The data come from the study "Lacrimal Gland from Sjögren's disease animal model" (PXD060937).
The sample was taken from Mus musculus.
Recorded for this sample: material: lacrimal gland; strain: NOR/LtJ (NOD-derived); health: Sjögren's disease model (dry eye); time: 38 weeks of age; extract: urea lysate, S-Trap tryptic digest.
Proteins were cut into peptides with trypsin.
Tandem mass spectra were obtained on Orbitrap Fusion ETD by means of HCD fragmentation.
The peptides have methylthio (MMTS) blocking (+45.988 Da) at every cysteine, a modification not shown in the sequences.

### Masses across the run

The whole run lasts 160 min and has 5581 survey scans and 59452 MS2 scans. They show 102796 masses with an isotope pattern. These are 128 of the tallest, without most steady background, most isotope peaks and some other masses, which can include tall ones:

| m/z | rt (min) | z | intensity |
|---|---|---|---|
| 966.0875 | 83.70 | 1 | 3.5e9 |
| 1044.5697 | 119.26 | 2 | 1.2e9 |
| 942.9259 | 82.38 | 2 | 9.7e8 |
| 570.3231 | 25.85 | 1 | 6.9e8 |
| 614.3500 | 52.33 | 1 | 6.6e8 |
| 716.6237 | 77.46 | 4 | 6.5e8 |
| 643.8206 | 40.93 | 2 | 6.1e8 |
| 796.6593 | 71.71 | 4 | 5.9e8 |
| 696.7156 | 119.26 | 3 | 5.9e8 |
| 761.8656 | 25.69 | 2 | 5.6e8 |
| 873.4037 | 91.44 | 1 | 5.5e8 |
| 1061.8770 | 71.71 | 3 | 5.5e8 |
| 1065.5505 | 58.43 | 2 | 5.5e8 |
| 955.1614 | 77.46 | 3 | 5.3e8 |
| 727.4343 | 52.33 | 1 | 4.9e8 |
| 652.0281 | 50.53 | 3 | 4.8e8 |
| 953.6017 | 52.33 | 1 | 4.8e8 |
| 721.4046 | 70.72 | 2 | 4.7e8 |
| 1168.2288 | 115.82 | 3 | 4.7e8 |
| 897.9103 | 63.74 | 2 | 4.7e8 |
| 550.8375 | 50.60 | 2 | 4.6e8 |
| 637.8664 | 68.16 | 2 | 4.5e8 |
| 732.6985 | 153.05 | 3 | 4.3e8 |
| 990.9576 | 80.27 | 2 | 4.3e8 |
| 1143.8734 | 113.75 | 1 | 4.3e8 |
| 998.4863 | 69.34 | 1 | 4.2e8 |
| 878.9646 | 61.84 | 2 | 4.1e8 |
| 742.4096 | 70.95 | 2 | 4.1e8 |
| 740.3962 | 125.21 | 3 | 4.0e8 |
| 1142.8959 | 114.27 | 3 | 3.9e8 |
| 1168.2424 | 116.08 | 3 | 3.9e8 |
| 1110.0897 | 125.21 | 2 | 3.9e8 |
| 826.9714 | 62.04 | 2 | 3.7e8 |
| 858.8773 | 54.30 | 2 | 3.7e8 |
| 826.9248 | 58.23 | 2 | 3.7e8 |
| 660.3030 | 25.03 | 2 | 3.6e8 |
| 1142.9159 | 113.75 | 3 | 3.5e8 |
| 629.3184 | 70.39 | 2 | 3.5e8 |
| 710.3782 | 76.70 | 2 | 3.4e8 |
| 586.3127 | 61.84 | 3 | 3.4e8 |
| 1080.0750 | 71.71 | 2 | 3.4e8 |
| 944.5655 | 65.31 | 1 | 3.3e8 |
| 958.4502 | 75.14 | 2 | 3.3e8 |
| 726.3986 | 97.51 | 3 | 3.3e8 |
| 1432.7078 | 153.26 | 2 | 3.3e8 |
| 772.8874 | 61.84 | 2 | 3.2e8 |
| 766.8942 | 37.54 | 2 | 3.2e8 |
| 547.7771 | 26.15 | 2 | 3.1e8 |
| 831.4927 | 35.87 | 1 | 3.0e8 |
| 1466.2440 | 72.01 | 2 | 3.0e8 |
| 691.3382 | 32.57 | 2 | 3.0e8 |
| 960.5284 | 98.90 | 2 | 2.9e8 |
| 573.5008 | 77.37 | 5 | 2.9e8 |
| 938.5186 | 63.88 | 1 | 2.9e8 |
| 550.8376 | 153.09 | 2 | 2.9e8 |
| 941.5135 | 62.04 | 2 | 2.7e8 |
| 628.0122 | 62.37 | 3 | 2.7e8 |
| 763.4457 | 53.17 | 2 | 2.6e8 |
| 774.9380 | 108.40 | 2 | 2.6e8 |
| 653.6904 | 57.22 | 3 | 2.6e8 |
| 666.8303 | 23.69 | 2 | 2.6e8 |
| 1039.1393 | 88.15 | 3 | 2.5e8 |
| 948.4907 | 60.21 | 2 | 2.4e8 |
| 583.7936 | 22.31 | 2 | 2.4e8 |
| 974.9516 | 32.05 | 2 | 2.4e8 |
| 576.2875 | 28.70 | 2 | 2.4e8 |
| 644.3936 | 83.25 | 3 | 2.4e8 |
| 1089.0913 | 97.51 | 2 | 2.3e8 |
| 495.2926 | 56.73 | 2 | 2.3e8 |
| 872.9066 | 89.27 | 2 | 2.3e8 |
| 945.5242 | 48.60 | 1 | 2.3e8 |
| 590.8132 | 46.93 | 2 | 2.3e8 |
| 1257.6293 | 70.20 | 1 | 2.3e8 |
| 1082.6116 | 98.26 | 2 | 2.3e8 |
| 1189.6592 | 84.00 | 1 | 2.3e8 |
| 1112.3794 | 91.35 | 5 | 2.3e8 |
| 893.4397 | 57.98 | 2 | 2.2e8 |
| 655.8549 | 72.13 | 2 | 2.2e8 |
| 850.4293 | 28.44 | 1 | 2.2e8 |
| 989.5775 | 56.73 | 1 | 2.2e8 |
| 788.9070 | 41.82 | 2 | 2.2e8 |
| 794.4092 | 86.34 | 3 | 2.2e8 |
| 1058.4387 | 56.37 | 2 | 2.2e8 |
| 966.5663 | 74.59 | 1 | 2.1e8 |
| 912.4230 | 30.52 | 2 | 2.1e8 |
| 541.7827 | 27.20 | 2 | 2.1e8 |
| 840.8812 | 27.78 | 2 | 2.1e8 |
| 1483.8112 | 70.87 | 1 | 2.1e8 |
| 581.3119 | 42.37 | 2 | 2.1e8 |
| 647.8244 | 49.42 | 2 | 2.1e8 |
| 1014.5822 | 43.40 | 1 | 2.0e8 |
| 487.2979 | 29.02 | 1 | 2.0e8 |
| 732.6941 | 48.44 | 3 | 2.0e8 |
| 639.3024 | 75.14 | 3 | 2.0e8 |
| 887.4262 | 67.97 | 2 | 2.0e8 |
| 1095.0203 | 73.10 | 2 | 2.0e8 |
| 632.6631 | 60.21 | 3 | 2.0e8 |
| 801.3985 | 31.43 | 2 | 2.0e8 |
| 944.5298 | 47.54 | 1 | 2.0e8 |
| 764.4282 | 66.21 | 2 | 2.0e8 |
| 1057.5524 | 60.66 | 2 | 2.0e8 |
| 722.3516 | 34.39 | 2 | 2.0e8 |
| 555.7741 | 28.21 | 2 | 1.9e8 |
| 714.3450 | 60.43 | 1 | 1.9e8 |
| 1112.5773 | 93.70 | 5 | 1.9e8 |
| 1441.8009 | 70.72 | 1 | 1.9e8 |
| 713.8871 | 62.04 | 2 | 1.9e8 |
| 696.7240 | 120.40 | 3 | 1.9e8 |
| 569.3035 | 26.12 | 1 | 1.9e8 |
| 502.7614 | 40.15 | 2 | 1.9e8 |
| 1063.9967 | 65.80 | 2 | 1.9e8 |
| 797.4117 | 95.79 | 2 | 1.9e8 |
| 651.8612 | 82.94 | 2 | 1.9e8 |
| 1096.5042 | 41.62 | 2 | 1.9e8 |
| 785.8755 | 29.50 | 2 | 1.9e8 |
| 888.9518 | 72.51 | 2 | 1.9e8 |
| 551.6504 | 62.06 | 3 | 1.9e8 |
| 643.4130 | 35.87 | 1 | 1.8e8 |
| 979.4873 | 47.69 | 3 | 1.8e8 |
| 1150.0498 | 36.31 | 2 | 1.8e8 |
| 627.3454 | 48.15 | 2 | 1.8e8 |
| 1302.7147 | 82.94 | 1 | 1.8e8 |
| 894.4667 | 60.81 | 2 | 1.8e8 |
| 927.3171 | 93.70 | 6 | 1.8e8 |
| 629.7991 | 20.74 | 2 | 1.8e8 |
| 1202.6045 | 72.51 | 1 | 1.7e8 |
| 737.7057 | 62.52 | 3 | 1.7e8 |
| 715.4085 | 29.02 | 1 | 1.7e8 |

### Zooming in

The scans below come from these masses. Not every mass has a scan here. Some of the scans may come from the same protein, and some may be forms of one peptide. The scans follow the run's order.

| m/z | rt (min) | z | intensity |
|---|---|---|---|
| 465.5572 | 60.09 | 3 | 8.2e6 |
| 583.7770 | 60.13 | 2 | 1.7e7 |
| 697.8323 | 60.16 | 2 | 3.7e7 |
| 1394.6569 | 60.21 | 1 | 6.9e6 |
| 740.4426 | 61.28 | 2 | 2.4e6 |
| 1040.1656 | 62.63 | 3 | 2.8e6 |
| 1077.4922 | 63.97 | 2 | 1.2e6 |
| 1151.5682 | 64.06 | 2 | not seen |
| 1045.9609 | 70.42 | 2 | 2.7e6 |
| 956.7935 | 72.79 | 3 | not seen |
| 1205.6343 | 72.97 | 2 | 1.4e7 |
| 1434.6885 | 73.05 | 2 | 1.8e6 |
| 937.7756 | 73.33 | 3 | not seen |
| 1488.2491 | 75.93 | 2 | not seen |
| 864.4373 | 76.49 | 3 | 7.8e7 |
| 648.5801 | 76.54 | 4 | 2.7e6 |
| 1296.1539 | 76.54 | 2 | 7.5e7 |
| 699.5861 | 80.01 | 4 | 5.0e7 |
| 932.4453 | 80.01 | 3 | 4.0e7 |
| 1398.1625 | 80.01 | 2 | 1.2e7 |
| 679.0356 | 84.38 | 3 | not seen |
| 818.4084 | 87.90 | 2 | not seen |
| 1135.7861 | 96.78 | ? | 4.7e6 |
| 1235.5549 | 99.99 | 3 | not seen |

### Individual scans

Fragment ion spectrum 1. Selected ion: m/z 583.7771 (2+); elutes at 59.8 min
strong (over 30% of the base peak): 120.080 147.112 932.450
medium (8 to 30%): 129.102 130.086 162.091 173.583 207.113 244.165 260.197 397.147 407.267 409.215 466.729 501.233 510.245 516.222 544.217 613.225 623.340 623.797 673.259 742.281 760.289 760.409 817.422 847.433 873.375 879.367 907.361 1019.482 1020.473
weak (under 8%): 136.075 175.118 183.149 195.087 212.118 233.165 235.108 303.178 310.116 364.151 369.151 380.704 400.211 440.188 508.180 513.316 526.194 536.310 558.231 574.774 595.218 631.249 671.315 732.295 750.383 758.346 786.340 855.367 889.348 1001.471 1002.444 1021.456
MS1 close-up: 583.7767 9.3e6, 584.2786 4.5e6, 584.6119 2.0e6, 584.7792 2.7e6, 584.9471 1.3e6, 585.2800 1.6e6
Assigned peaks: 147.112: y1, 260.197: y2, 407.267: y3, 536.310: y4, 623.340: y5, 380.704: y6++, 817.422: y7, 409.215: y7++, 932.450: y8, 466.729: y8++, 1019.482: y9, 510.245: y9++, 235.108: b2, 544.217: b5, 631.249: b6, 760.289: b7, 907.361: b8, 129.102: y1-H2O, 130.086: y1-NH3, 400.211: y7-H2O++, 1001.471: y9-H2O, 742.281: b7-H2O, 889.348: b8-H2O, 207.113: a2, 516.222: a5, 732.295: a7, 879.367: a8, 574.774: p-H2O++, 195.087: internal-GH, 310.116: internal-DGH, 364.151: internal-SEF, 397.147: internal-SDGH, 120.080: F immonium
Peptide matches:
* FSDGHSEFLK, secure
Source protein: Protein disulfide-isomerase A3 (Pdia3, P27773)

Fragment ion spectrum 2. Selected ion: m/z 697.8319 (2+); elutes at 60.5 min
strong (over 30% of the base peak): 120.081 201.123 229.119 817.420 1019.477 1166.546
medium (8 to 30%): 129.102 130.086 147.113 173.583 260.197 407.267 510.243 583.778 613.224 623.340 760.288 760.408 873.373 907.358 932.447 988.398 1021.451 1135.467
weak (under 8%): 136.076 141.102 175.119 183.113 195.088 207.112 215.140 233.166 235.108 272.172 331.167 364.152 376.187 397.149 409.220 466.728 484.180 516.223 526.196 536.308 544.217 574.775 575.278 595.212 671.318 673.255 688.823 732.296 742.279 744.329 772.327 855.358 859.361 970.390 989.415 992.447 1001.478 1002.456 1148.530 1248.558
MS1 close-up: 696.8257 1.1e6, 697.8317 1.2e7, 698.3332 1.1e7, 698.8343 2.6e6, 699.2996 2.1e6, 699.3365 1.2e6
Compared with scan 1, this peptide measures about 228.11 Da heavier. The two peak together, so the shorter may have broken off the longer in the ion source. The peaks in common include scan 1's y3, y4, y5, y7, y8, y8++, y9 and y9++. Moved by the same mass: that scan's b5 to 772.327 (b7 here), b6 to 859.361 (b8 here), b7 to 988.398 (b9 here), b8 to 1135.467 (b10 here).
Assigned peaks: 147.113: y1, 260.197: y2, 407.267: y3, 536.308: y4, 623.340: y5, 760.408: y6, 817.420: y7, 932.447: y8, 466.728: y8++, 1019.477: y9, 510.243: y9++, 1166.546: y10, 583.778: y10++, 229.119: b2, 376.187: b3, 772.327: b7, 859.361: b8, 988.398: b9, 1135.467: b10, 1248.558: b11, 129.102: y1-H2O, 130.086: y1-NH3, 1001.478: y9-H2O, 1002.456: y9-NH3, 1148.530: y10-H2O, 574.775: y10-H2O++, 970.390: b9-H2O, 201.123: a2, 744.329: a7, 688.823: p-H2O++, 195.088: internal-GH, 207.112: internal-FS-CO, 235.108: internal-FS, 364.152: internal-SEF, 397.149: internal-SDGH, 120.081: F immonium, 575.278: y10-H2O++ isotope
Peptide matches:
* DLFSDGHSEFLK, secure
Source protein: Protein disulfide-isomerase A3 (Pdia3, P27773)

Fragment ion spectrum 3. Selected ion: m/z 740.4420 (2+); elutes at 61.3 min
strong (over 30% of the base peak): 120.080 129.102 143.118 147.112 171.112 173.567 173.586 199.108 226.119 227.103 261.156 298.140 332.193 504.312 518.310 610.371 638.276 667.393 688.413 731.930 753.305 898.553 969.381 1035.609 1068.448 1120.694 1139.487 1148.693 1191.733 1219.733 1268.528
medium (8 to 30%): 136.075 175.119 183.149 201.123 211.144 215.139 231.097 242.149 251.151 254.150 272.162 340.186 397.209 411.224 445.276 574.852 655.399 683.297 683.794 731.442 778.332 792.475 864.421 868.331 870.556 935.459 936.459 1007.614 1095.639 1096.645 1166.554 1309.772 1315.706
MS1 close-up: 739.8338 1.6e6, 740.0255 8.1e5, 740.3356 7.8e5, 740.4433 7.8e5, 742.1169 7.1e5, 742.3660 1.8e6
Assigned peaks: 147.112: y1, 261.156: y2, 332.193: y3, 445.276: y4, 792.475: y7, 1095.639: y9, 1309.772: y11, 655.399: y11++, 171.112: b2, 272.162: b3, 688.413: b6, 898.553: b8, 1035.609: b9, 518.310: b9++, 1148.693: b10, 574.852: b10++, 1219.733: b11, 610.371: b11++, 667.393: b12++, 129.102: y1-H2O, 254.150: b3-H2O, 143.118: a2, 870.556: a8, 1007.614: a9, 1120.694: a10, 1191.733: a11, 731.442: p-H2O++, 731.930: p-NH3++, 183.149: internal-PL-CO, 211.144: internal-PL, 215.139: internal-IT, 251.151: internal-LH, 120.080: F immonium, 1096.645: y9 isotope
Peptide matches:
* GITIFRPLHLANK, secure
Source protein: Protein disulfide-isomerase A3 (Pdia3, P27773)

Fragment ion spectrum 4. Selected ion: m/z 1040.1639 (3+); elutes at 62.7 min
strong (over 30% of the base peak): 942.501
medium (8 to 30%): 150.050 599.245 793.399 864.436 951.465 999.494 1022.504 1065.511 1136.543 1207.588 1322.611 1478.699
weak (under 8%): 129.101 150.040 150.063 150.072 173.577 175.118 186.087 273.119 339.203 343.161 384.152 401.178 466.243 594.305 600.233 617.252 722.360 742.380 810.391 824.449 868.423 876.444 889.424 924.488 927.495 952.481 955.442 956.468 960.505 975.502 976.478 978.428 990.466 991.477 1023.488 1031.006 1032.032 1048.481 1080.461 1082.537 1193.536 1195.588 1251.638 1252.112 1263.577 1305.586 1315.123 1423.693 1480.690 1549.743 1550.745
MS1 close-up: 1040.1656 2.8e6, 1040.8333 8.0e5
Assigned peaks: 175.118: y1, 466.243: y3, 594.305: y4, 722.360: y5, 793.399: y6, 864.436: y7, 951.465: y8, 1065.511: y9, 1136.543: y10, 1207.588: y11, 1322.611: y12, 1478.699: y14, 1549.743: y15, 273.119: b3, 401.178: b4, 617.252: b6, 955.442: b9, 991.477: b19++, 1048.481: y9-NH3, 1305.586: y12-NH3, 384.152: b4-NH3, 599.245: b6-H2O, 600.233: b6-NH3, 1423.693: b13-NH3, 1550.745: b14-H2O, 186.087: internal-GQ, 339.203: internal-PLQ, 343.161: internal-AGVD
Peptide matches:
* QSGQTDPLQKEEVQAGVDAANSAAQQYQR picked at isotope +1, probable
Source protein: Ras GTPase-activating-like protein IQGAP1 (Iqgap1, Q9JKF1)

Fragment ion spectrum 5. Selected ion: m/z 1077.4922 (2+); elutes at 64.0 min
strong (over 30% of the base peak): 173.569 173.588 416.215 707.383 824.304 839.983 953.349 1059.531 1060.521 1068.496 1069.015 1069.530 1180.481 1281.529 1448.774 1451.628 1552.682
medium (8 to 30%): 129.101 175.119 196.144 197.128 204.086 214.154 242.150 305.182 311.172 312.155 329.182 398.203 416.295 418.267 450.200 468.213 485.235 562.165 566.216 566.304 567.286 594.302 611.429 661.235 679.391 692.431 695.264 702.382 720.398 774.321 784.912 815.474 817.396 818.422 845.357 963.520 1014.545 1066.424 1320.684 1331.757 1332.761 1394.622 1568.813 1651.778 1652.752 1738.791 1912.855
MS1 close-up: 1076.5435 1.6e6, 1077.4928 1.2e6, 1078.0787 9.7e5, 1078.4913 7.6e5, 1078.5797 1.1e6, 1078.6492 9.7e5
Assigned peaks: 175.119: y1, 566.216: y4, 695.264: y5, 824.304: y6, 953.349: y7, 1066.424: y8, 1180.481: y9, 1281.529: y10, 1394.622: y11, 1451.628: y12, 1552.682: y13, 1738.791: y15, 1912.855: y17, 242.150: b2, 329.182: b3, 416.215: b4, 311.172: b3-H2O, 312.155: b3-NH3, 398.203: b4-H2O, 485.235: b5-H2O, 214.154: a2, 1068.496: p-H2O++
Peptide matches:
* QLSSSVTGLTNIEEENCQR, secure
Source protein: Ras GTPase-activating-like protein IQGAP1 (Iqgap1, Q9JKF1)

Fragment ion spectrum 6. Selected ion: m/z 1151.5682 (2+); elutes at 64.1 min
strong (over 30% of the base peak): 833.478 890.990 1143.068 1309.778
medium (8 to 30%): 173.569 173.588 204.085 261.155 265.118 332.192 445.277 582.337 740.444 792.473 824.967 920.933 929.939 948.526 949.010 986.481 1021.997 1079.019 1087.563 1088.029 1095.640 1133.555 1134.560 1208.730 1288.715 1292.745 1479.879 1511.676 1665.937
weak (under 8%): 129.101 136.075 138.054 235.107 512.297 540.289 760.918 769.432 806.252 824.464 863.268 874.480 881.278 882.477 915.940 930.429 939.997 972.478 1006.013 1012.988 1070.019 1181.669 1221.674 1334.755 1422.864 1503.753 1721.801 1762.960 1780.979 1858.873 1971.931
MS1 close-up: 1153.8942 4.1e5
Against scan 3, the neutral mass is about 822.25 Da heavier. Recurring here: scan 3's y2, y3, y4, y7, y9 and y11.
Assigned peaks: 261.155: y2, 332.192: y3, 445.277: y4, 582.337: y5, 792.473: y7, 1095.640: y9, 1208.730: y10, 1309.778: y11, 1422.864: y12, 1479.879: y13, 740.444: y13++, 1665.937: y15, 833.478: y15++, 129.101: y1-H2O, 1292.745: y11-NH3, 824.464: y15-H2O++, 824.967: y15-NH3++, 1762.960: y16-NH3, 806.252: b7-NH3, 863.268: b8-NH3, 920.933: b16-NH3++, 1012.988: b18-NH3++, 1070.019: b19-NH3++, 265.118: a2, 1143.068: p-NH3++, 136.075: Y immonium
Peptide matches:
* EYDDNGEGITIFRPLHLANK, probable
Source protein: Protein disulfide-isomerase A3 (Pdia3, P27773)

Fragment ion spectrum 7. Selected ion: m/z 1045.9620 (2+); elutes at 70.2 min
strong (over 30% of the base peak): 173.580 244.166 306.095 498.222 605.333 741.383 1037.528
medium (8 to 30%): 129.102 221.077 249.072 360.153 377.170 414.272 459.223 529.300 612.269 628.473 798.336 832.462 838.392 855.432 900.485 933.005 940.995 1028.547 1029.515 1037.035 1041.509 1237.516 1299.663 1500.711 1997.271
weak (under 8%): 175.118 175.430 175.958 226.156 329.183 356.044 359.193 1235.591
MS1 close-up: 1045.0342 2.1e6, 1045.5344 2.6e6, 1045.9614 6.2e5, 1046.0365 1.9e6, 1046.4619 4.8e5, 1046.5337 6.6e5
Assigned peaks: 244.166: y2, 359.193: y3, 529.300: y5, 741.383: y7, 855.432: y8, 1041.509: y9, 1500.711: y14, 249.072: b2, 306.095: b3, 129.102: y1-H2O, 226.156: y2-H2O, 838.392: y8-NH3, 221.077: a2, 498.222: internal-PDGID
Peptide matches:
* CVGVGESDGSIWNPDGIDPK, probable
Source protein: Glutamate dehydrogenase 1, mitochondrial (Glud1, P26443)

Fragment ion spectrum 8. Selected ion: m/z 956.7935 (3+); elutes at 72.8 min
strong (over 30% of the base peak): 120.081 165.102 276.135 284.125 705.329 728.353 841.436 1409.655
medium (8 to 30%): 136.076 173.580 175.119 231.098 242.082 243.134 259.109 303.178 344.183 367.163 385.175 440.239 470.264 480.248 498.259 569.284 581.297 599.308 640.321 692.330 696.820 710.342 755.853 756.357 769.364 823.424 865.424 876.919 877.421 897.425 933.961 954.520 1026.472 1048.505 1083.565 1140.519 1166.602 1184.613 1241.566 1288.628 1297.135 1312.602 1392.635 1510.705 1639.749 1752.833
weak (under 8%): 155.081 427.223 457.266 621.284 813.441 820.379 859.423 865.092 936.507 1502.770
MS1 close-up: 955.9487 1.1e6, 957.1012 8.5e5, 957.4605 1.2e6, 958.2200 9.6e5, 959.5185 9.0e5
Assigned peaks: 175.119: y1, 303.178: y2, 440.239: y3, 569.284: y4, 640.321: y5, 769.364: y6, 897.425: y7, 1026.472: y8, 1140.519: y9, 1241.566: y10, 621.284: y10++, 1312.602: y11, 1409.655: y12, 705.329: y12++, 1510.705: y13, 755.853: y13++, 1639.749: y14, 820.379: y14++, 1752.833: y15, 876.919: y15++, 1048.505: y18++, 1297.135: y23++, 865.092: y23+++, 276.135: b2, 1392.635: y12-NH3, 696.820: y12-NH3++, 1288.628: y23-NH3++, 259.109: b2-NH3, 756.357: b7-NH3, 155.081: internal-PG, 231.098: internal-ET, 243.134: internal-EI, 284.125: internal-PGE, 344.183: internal-ETL, 385.175: internal-PGET, 457.266: internal-LTEI, 498.259: internal-PGETL, 599.308: internal-PGETLT, 120.081: F immonium, 865.424: y23+++ isotope, 877.421: y15++ isotope
Peptide matches:
* FQPGETLTEILETPATNEQEAEHQR, secure
Source protein: Ras GTPase-activating-like protein IQGAP1 (Iqgap1, Q9JKF1)

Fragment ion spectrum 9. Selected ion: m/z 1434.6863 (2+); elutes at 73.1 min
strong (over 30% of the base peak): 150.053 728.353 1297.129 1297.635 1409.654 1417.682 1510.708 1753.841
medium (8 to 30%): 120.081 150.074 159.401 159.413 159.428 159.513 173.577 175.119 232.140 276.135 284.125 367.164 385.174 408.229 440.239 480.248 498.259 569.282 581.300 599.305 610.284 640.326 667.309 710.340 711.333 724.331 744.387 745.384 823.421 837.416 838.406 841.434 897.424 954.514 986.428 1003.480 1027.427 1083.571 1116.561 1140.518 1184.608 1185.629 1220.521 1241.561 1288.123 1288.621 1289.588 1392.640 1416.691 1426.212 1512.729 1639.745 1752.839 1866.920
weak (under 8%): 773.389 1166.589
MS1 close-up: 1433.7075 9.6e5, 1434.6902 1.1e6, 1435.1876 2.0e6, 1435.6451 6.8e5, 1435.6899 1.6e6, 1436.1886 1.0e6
The same neutral mass as scan 8, at another charge and at about the same time. Recurring here: that scan's y7, y9, y10, y12, y13, y14, y15 and y23++.
Assigned peaks: 175.119: y1, 440.239: y3, 569.282: y4, 640.326: y5, 897.424: y7, 1140.518: y9, 1241.561: y10, 1409.654: y12, 1510.708: y13, 1639.745: y14, 1752.839: y15, 1297.129: y23++, 276.135: b2, 773.389: b7, 1003.480: b9, 1116.561: b10, 1392.640: y12-NH3, 1288.123: y23-H2O++, 1288.621: y23-NH3++, 284.125: internal-PGE, 385.174: internal-PGET, 498.259: internal-PGETL, 599.305: internal-PGETLT, 120.081: F immonium, 1297.635: y23++ isotope, 1753.841: y15 isotope
Peptide matches:
* FQPGETLTEILETPATNEQEAEHQR, secure
Source protein: Ras GTPase-activating-like protein IQGAP1 (Iqgap1, Q9JKF1)

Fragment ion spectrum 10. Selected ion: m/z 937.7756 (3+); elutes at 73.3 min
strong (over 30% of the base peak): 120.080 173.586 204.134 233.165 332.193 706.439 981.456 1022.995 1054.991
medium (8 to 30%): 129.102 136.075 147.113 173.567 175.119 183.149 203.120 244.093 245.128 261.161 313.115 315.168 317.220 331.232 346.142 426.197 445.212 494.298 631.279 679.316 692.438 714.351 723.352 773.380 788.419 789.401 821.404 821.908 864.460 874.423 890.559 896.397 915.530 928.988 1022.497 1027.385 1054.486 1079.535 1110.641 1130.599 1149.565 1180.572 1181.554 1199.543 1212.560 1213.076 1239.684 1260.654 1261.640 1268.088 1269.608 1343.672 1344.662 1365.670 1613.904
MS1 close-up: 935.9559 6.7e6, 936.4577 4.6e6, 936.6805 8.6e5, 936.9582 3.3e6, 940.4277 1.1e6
Assigned peaks: 147.113: y1, 204.134: y2, 332.193: y3, 915.530: y8, 1260.654: y11, 821.404: y14++, 1054.486: y18++, 261.161: b2, 129.102: y1-H2O, 315.168: y3-NH3, 789.401: y14-CH4SO++, 233.165: a2, 120.080: F immonium, 821.908: y14++ isotope
Peptide matches:
* FIQDSIFGLCPHM(+15.99)TEDNKDLIQGK, probable
Source protein: Protein disulfide-isomerase A3 (Pdia3, P27773)

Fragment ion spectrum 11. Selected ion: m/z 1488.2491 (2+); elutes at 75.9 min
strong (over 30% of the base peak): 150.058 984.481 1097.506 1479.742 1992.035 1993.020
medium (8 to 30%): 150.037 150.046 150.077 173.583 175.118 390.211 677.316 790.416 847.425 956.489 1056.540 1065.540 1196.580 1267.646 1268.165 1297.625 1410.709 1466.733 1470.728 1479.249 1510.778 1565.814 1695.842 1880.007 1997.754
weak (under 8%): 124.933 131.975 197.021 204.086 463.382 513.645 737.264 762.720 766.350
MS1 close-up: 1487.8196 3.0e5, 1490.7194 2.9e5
Assigned peaks: 175.118: y1, 390.211: y3, 766.350: y6, 1097.506: y9, 1196.580: y10, 1297.625: y11, 1410.709: y12, 1992.035: y18, 677.316: b6, 847.425: b8, 984.481: b9, 1466.733: b14, 1565.814: b15, 1056.540: y19-NH3++, 956.489: a9, 1479.249: p-H2O++, 1479.742: p-NH3++
Peptide matches:
* EIAEAYLGHPVTNAVITVPAYFNDSQR, probable
Source protein: Heat shock 70 kDa protein 1A (Hspa1a, Q61696) (or a close relative)

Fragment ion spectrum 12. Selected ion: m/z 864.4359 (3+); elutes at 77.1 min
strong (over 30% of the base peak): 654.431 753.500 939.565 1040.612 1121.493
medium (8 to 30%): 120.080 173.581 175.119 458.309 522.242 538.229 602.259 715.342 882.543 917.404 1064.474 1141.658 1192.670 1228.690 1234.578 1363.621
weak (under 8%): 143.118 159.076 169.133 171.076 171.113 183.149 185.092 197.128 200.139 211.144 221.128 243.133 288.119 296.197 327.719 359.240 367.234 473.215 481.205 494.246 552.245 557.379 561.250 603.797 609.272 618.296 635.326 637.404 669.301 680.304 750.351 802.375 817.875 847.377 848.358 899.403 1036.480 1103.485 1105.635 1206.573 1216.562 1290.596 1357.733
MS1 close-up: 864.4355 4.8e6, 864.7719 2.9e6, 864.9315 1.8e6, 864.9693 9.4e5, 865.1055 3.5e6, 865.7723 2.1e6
Assigned peaks: 175.119: y1, 359.240: y3, 458.309: y4, 557.379: y5, 654.431: y6, 327.719: y6++, 753.500: y7, 882.543: y8, 939.565: y9, 1040.612: y10, 1141.658: y11, 1228.690: y12, 1357.733: y13, 473.215: b4, 602.259: b5, 715.342: b6, 802.375: b7, 917.404: b8, 1064.474: b9, 1121.493: b10, 561.250: b10++, 1234.578: b11, 1363.621: b12, 637.404: y6-NH3, 1103.485: b10-H2O, 552.245: b10-H2O++, 1216.562: b11-H2O, 817.875: b15-H2O++, 221.128: a2, 1036.480: a9, 143.118: internal-GL-CO, 159.076: internal-TG, 169.133: internal-VP-CO, 171.113: internal-GL, 197.128: internal-VP, 243.133: internal-EL, 288.119: internal-TGE, 296.197: internal-VPV, 367.234: internal-PVVA, 120.080: F immonium
Peptide matches:
* TFSHELSDFGLESTTGEVPVVAIR, secure
Source protein: Protein disulfide-isomerase A3 (Pdia3, P27773)

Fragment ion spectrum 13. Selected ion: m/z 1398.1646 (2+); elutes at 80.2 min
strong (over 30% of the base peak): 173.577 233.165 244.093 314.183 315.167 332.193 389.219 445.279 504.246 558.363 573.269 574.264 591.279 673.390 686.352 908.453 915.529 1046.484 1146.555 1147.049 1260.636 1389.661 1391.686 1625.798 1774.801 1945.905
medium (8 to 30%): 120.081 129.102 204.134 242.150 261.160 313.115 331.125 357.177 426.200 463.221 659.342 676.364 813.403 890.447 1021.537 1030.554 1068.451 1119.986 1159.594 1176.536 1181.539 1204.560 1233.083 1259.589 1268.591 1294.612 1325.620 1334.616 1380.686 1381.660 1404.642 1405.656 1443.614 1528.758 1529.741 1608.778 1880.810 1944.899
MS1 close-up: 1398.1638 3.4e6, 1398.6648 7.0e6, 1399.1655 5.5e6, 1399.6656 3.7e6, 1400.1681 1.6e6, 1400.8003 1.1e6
Against scan 10, this peptide measures about 15.99 Da lighter. Shared peaks include scan 10's b2, y2, y3, y8 and y11. Moved by the same mass, divided by the ion's charge: scan 10's y14++ to 813.403, y18++ to 1046.484.
Assigned peaks: 204.134: y2, 332.193: y3, 445.279: y4, 558.363: y5, 673.390: y6, 915.529: y8, 1030.554: y9, 1159.594: y10, 1260.636: y11, 1391.686: y12, 1528.758: y13, 1625.798: y14, 813.403: y14++, 1774.801: y15, 1944.899: y17, 1046.484: y18++, 1146.555: y20++, 261.160: b2, 389.219: b3, 504.246: b4, 591.279: b5, 908.453: b8, 1021.537: b9, 1404.642: b12, 1880.810: b16, 129.102: y1-H2O, 314.183: y3-H2O, 315.167: y3-NH3, 1608.778: y14-NH3, 573.269: b5-H2O, 686.352: b6-H2O, 890.447: b8-H2O, 233.165: a2, 1389.661: p-NH3++, 242.150: internal-IQ, 244.093: internal-QD, 313.115: internal-QDS-H2O, 331.125: internal-QDS, 357.177: internal-IQD, 463.221: internal-DSIF, 120.081: F immonium, 1147.049: y20++ isotope, 1405.656: b12 isotope, 1945.905: y17 isotope
Peptide matches:
* FIQDSIFGLCPHMTEDNKDLIQGK, secure
Source protein: Protein disulfide-isomerase A3 (Pdia3, P27773)

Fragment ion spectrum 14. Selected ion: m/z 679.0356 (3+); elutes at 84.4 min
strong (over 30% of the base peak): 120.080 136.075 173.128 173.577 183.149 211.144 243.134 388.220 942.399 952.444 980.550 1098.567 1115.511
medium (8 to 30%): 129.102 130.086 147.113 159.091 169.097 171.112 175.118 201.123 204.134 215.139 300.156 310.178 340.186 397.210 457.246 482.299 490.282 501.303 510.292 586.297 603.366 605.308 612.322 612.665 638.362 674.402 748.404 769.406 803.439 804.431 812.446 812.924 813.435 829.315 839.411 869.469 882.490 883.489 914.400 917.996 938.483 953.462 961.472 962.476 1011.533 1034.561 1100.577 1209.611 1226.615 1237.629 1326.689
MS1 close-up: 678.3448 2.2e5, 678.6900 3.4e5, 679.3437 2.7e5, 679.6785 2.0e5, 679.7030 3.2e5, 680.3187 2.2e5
Assigned peaks: 147.113: y1, 204.134: y2, 388.220: y4, 501.303: y5, 638.362: y6, 769.406: y7, 882.490: y8, 1011.533: y9, 1098.567: y10, 1226.615: y11, 748.404: y14++, 812.924: y15++, 869.469: y16++, 917.996: y17++, 201.123: b2, 129.102: y1-H2O, 130.086: y1-NH3, 1209.611: y11-NH3, 605.308: y11-NH3++, 173.128: a2, 300.156: internal-LEG, 340.186: internal-PLE, 397.210: internal-PLEG, 510.292: internal-PLEGL
Peptide matches:
* SIPLEGLVQSELMHLPSGK, secure
Source protein: Phenylalanine--tRNA ligase alpha subunit (Farsa, Q8C0C7)

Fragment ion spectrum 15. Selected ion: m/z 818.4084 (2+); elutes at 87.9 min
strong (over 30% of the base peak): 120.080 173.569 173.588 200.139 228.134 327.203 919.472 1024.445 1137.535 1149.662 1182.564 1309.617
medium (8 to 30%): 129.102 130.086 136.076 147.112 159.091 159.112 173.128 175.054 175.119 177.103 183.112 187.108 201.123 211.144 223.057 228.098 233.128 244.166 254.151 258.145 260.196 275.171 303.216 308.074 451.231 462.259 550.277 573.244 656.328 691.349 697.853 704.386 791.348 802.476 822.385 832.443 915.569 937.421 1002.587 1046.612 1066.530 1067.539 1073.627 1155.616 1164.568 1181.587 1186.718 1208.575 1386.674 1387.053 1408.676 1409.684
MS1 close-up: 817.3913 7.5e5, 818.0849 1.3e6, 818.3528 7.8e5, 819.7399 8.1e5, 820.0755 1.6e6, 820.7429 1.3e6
Assigned peaks: 147.112: y1, 275.171: y2, 691.349: y6, 822.385: y7, 937.421: y8, 1024.445: y9, 1137.535: y10, 1208.575: y11, 1309.617: y12, 1408.676: y13, 228.134: b2, 327.203: b3, 129.102: y1-H2O, 130.086: y1-NH3, 258.145: y2-NH3, 200.139: a2, 1409.684: y13 isotope
Peptide matches:
* NLVTALSDMGDMLQK, secure
Source protein: Collagen alpha-1(XV) chain (Col15a1, O35206)
Another precursor seems to contribute: DVVHILSAATQTLLR (2+), giving 175.119: y1, 451.231: b4, 802.476: y7, 1073.627: y10, 1186.718: y11

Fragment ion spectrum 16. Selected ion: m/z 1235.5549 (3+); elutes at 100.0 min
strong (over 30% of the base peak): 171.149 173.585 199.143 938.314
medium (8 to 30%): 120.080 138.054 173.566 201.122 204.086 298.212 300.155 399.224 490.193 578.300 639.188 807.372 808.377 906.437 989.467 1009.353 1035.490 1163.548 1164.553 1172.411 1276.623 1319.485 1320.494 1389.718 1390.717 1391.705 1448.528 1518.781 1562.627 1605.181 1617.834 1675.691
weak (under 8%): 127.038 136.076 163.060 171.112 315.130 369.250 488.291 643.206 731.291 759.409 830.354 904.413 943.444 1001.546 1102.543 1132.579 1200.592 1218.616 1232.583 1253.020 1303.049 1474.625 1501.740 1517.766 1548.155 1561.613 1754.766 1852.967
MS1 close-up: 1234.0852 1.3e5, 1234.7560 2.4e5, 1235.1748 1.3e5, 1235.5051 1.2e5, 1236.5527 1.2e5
Assigned peaks: 490.193: y4, 639.188: y5, 938.314: y7, 1009.353: y8, 1172.411: y9, 1319.485: y10, 1448.528: y11, 1561.613: y12, 199.143: b2, 298.212: b3, 369.250: b4, 759.409: b7, 989.467: b9, 1102.543: b10, 171.149: a2, 171.112: internal-VA, 300.155: internal-VAE, 315.130: internal-AEN, 399.224: internal-VVAE, 120.080: F immonium, 136.076: Y immonium, 1320.494: y10 isotope, 1562.627: y12 isotope
Peptide matches:
* VVVAENFDDIVNEEDKDVLIEFYAP(+15.99)WCGHCK, outside chance
Source protein: Protein disulfide-isomerase A3 (Pdia3, P27773), if the peptide is right

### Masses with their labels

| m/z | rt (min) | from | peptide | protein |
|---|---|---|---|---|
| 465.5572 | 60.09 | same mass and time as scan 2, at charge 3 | DLFSDGHSEFLK | Pdia3 |
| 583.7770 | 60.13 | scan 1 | FSDGHSEFLK | Pdia3 |
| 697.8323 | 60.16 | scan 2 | DLFSDGHSEFLK | Pdia3 |
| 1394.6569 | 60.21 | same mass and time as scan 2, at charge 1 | DLFSDGHSEFLK | Pdia3 |
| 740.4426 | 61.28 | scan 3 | GITIFRPLHLANK | Pdia3 |
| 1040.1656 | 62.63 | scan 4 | QSGQTDPLQKEEVQAGVDAANSAAQQYQR picked at isotope +1 | Iqgap1 |
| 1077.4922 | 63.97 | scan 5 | QLSSSVTGLTNIEEENCQR | Iqgap1 |
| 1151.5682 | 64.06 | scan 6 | EYDDNGEGITIFRPLHLANK | Pdia3 |
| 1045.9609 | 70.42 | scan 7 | CVGVGESDGSIWNPDGIDPK | Glud1 |
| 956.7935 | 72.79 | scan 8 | FQPGETLTEILETPATNEQEAEHQR | Iqgap1 |
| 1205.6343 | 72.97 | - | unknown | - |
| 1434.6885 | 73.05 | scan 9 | FQPGETLTEILETPATNEQEAEHQR | Iqgap1 |
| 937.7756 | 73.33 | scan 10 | FIQDSIFGLCPHM(+15.99)TEDNKDLIQGK | Pdia3 |
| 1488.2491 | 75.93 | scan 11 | EIAEAYLGHPVTNAVITVPAYFNDSQR | Hspa1a (or a close relative) |
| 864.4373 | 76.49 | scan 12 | TFSHELSDFGLESTTGEVPVVAIR | Pdia3 |
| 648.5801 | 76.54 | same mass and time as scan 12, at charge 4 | TFSHELSDFGLESTTGEVPVVAIR | Pdia3 |
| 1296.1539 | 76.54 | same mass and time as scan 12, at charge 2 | TFSHELSDFGLESTTGEVPVVAIR | Pdia3 |
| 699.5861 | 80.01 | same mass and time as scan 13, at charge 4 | FIQDSIFGLCPHMTEDNKDLIQGK | Pdia3 |
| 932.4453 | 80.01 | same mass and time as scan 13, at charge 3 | FIQDSIFGLCPHMTEDNKDLIQGK | Pdia3 |
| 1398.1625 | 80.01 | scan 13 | FIQDSIFGLCPHMTEDNKDLIQGK | Pdia3 |
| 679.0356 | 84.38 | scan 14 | SIPLEGLVQSELMHLPSGK | Farsa |
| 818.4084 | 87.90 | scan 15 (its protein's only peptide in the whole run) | NLVTALSDMGDMLQK | Col15a1 (rests on one peptide) |
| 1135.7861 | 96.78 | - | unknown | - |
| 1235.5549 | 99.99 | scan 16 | VVVAENFDDIVNEEDKDVLIEFYAP(+15.99)WCGHCK (only a guess) | Pdia3, if the peptide is right |

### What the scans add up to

- Scans 1, 2, 3, 6, 10, 12 and 13: 6 peptides of Protein disulfide-isomerase A3 (Pdia3, P27773). These scans cover residues 162-173, 195-214, 235-258 and 306-329 of its 505 residues. Scan 16 may belong here too.
- Scans 4, 5, 8 and 9: 3 peptides of Ras GTPase-activating-like protein IQGAP1 (Iqgap1, Q9JKF1). These scans cover residues 359-387, 478-496 and 1398-1422 of its 1657 residues.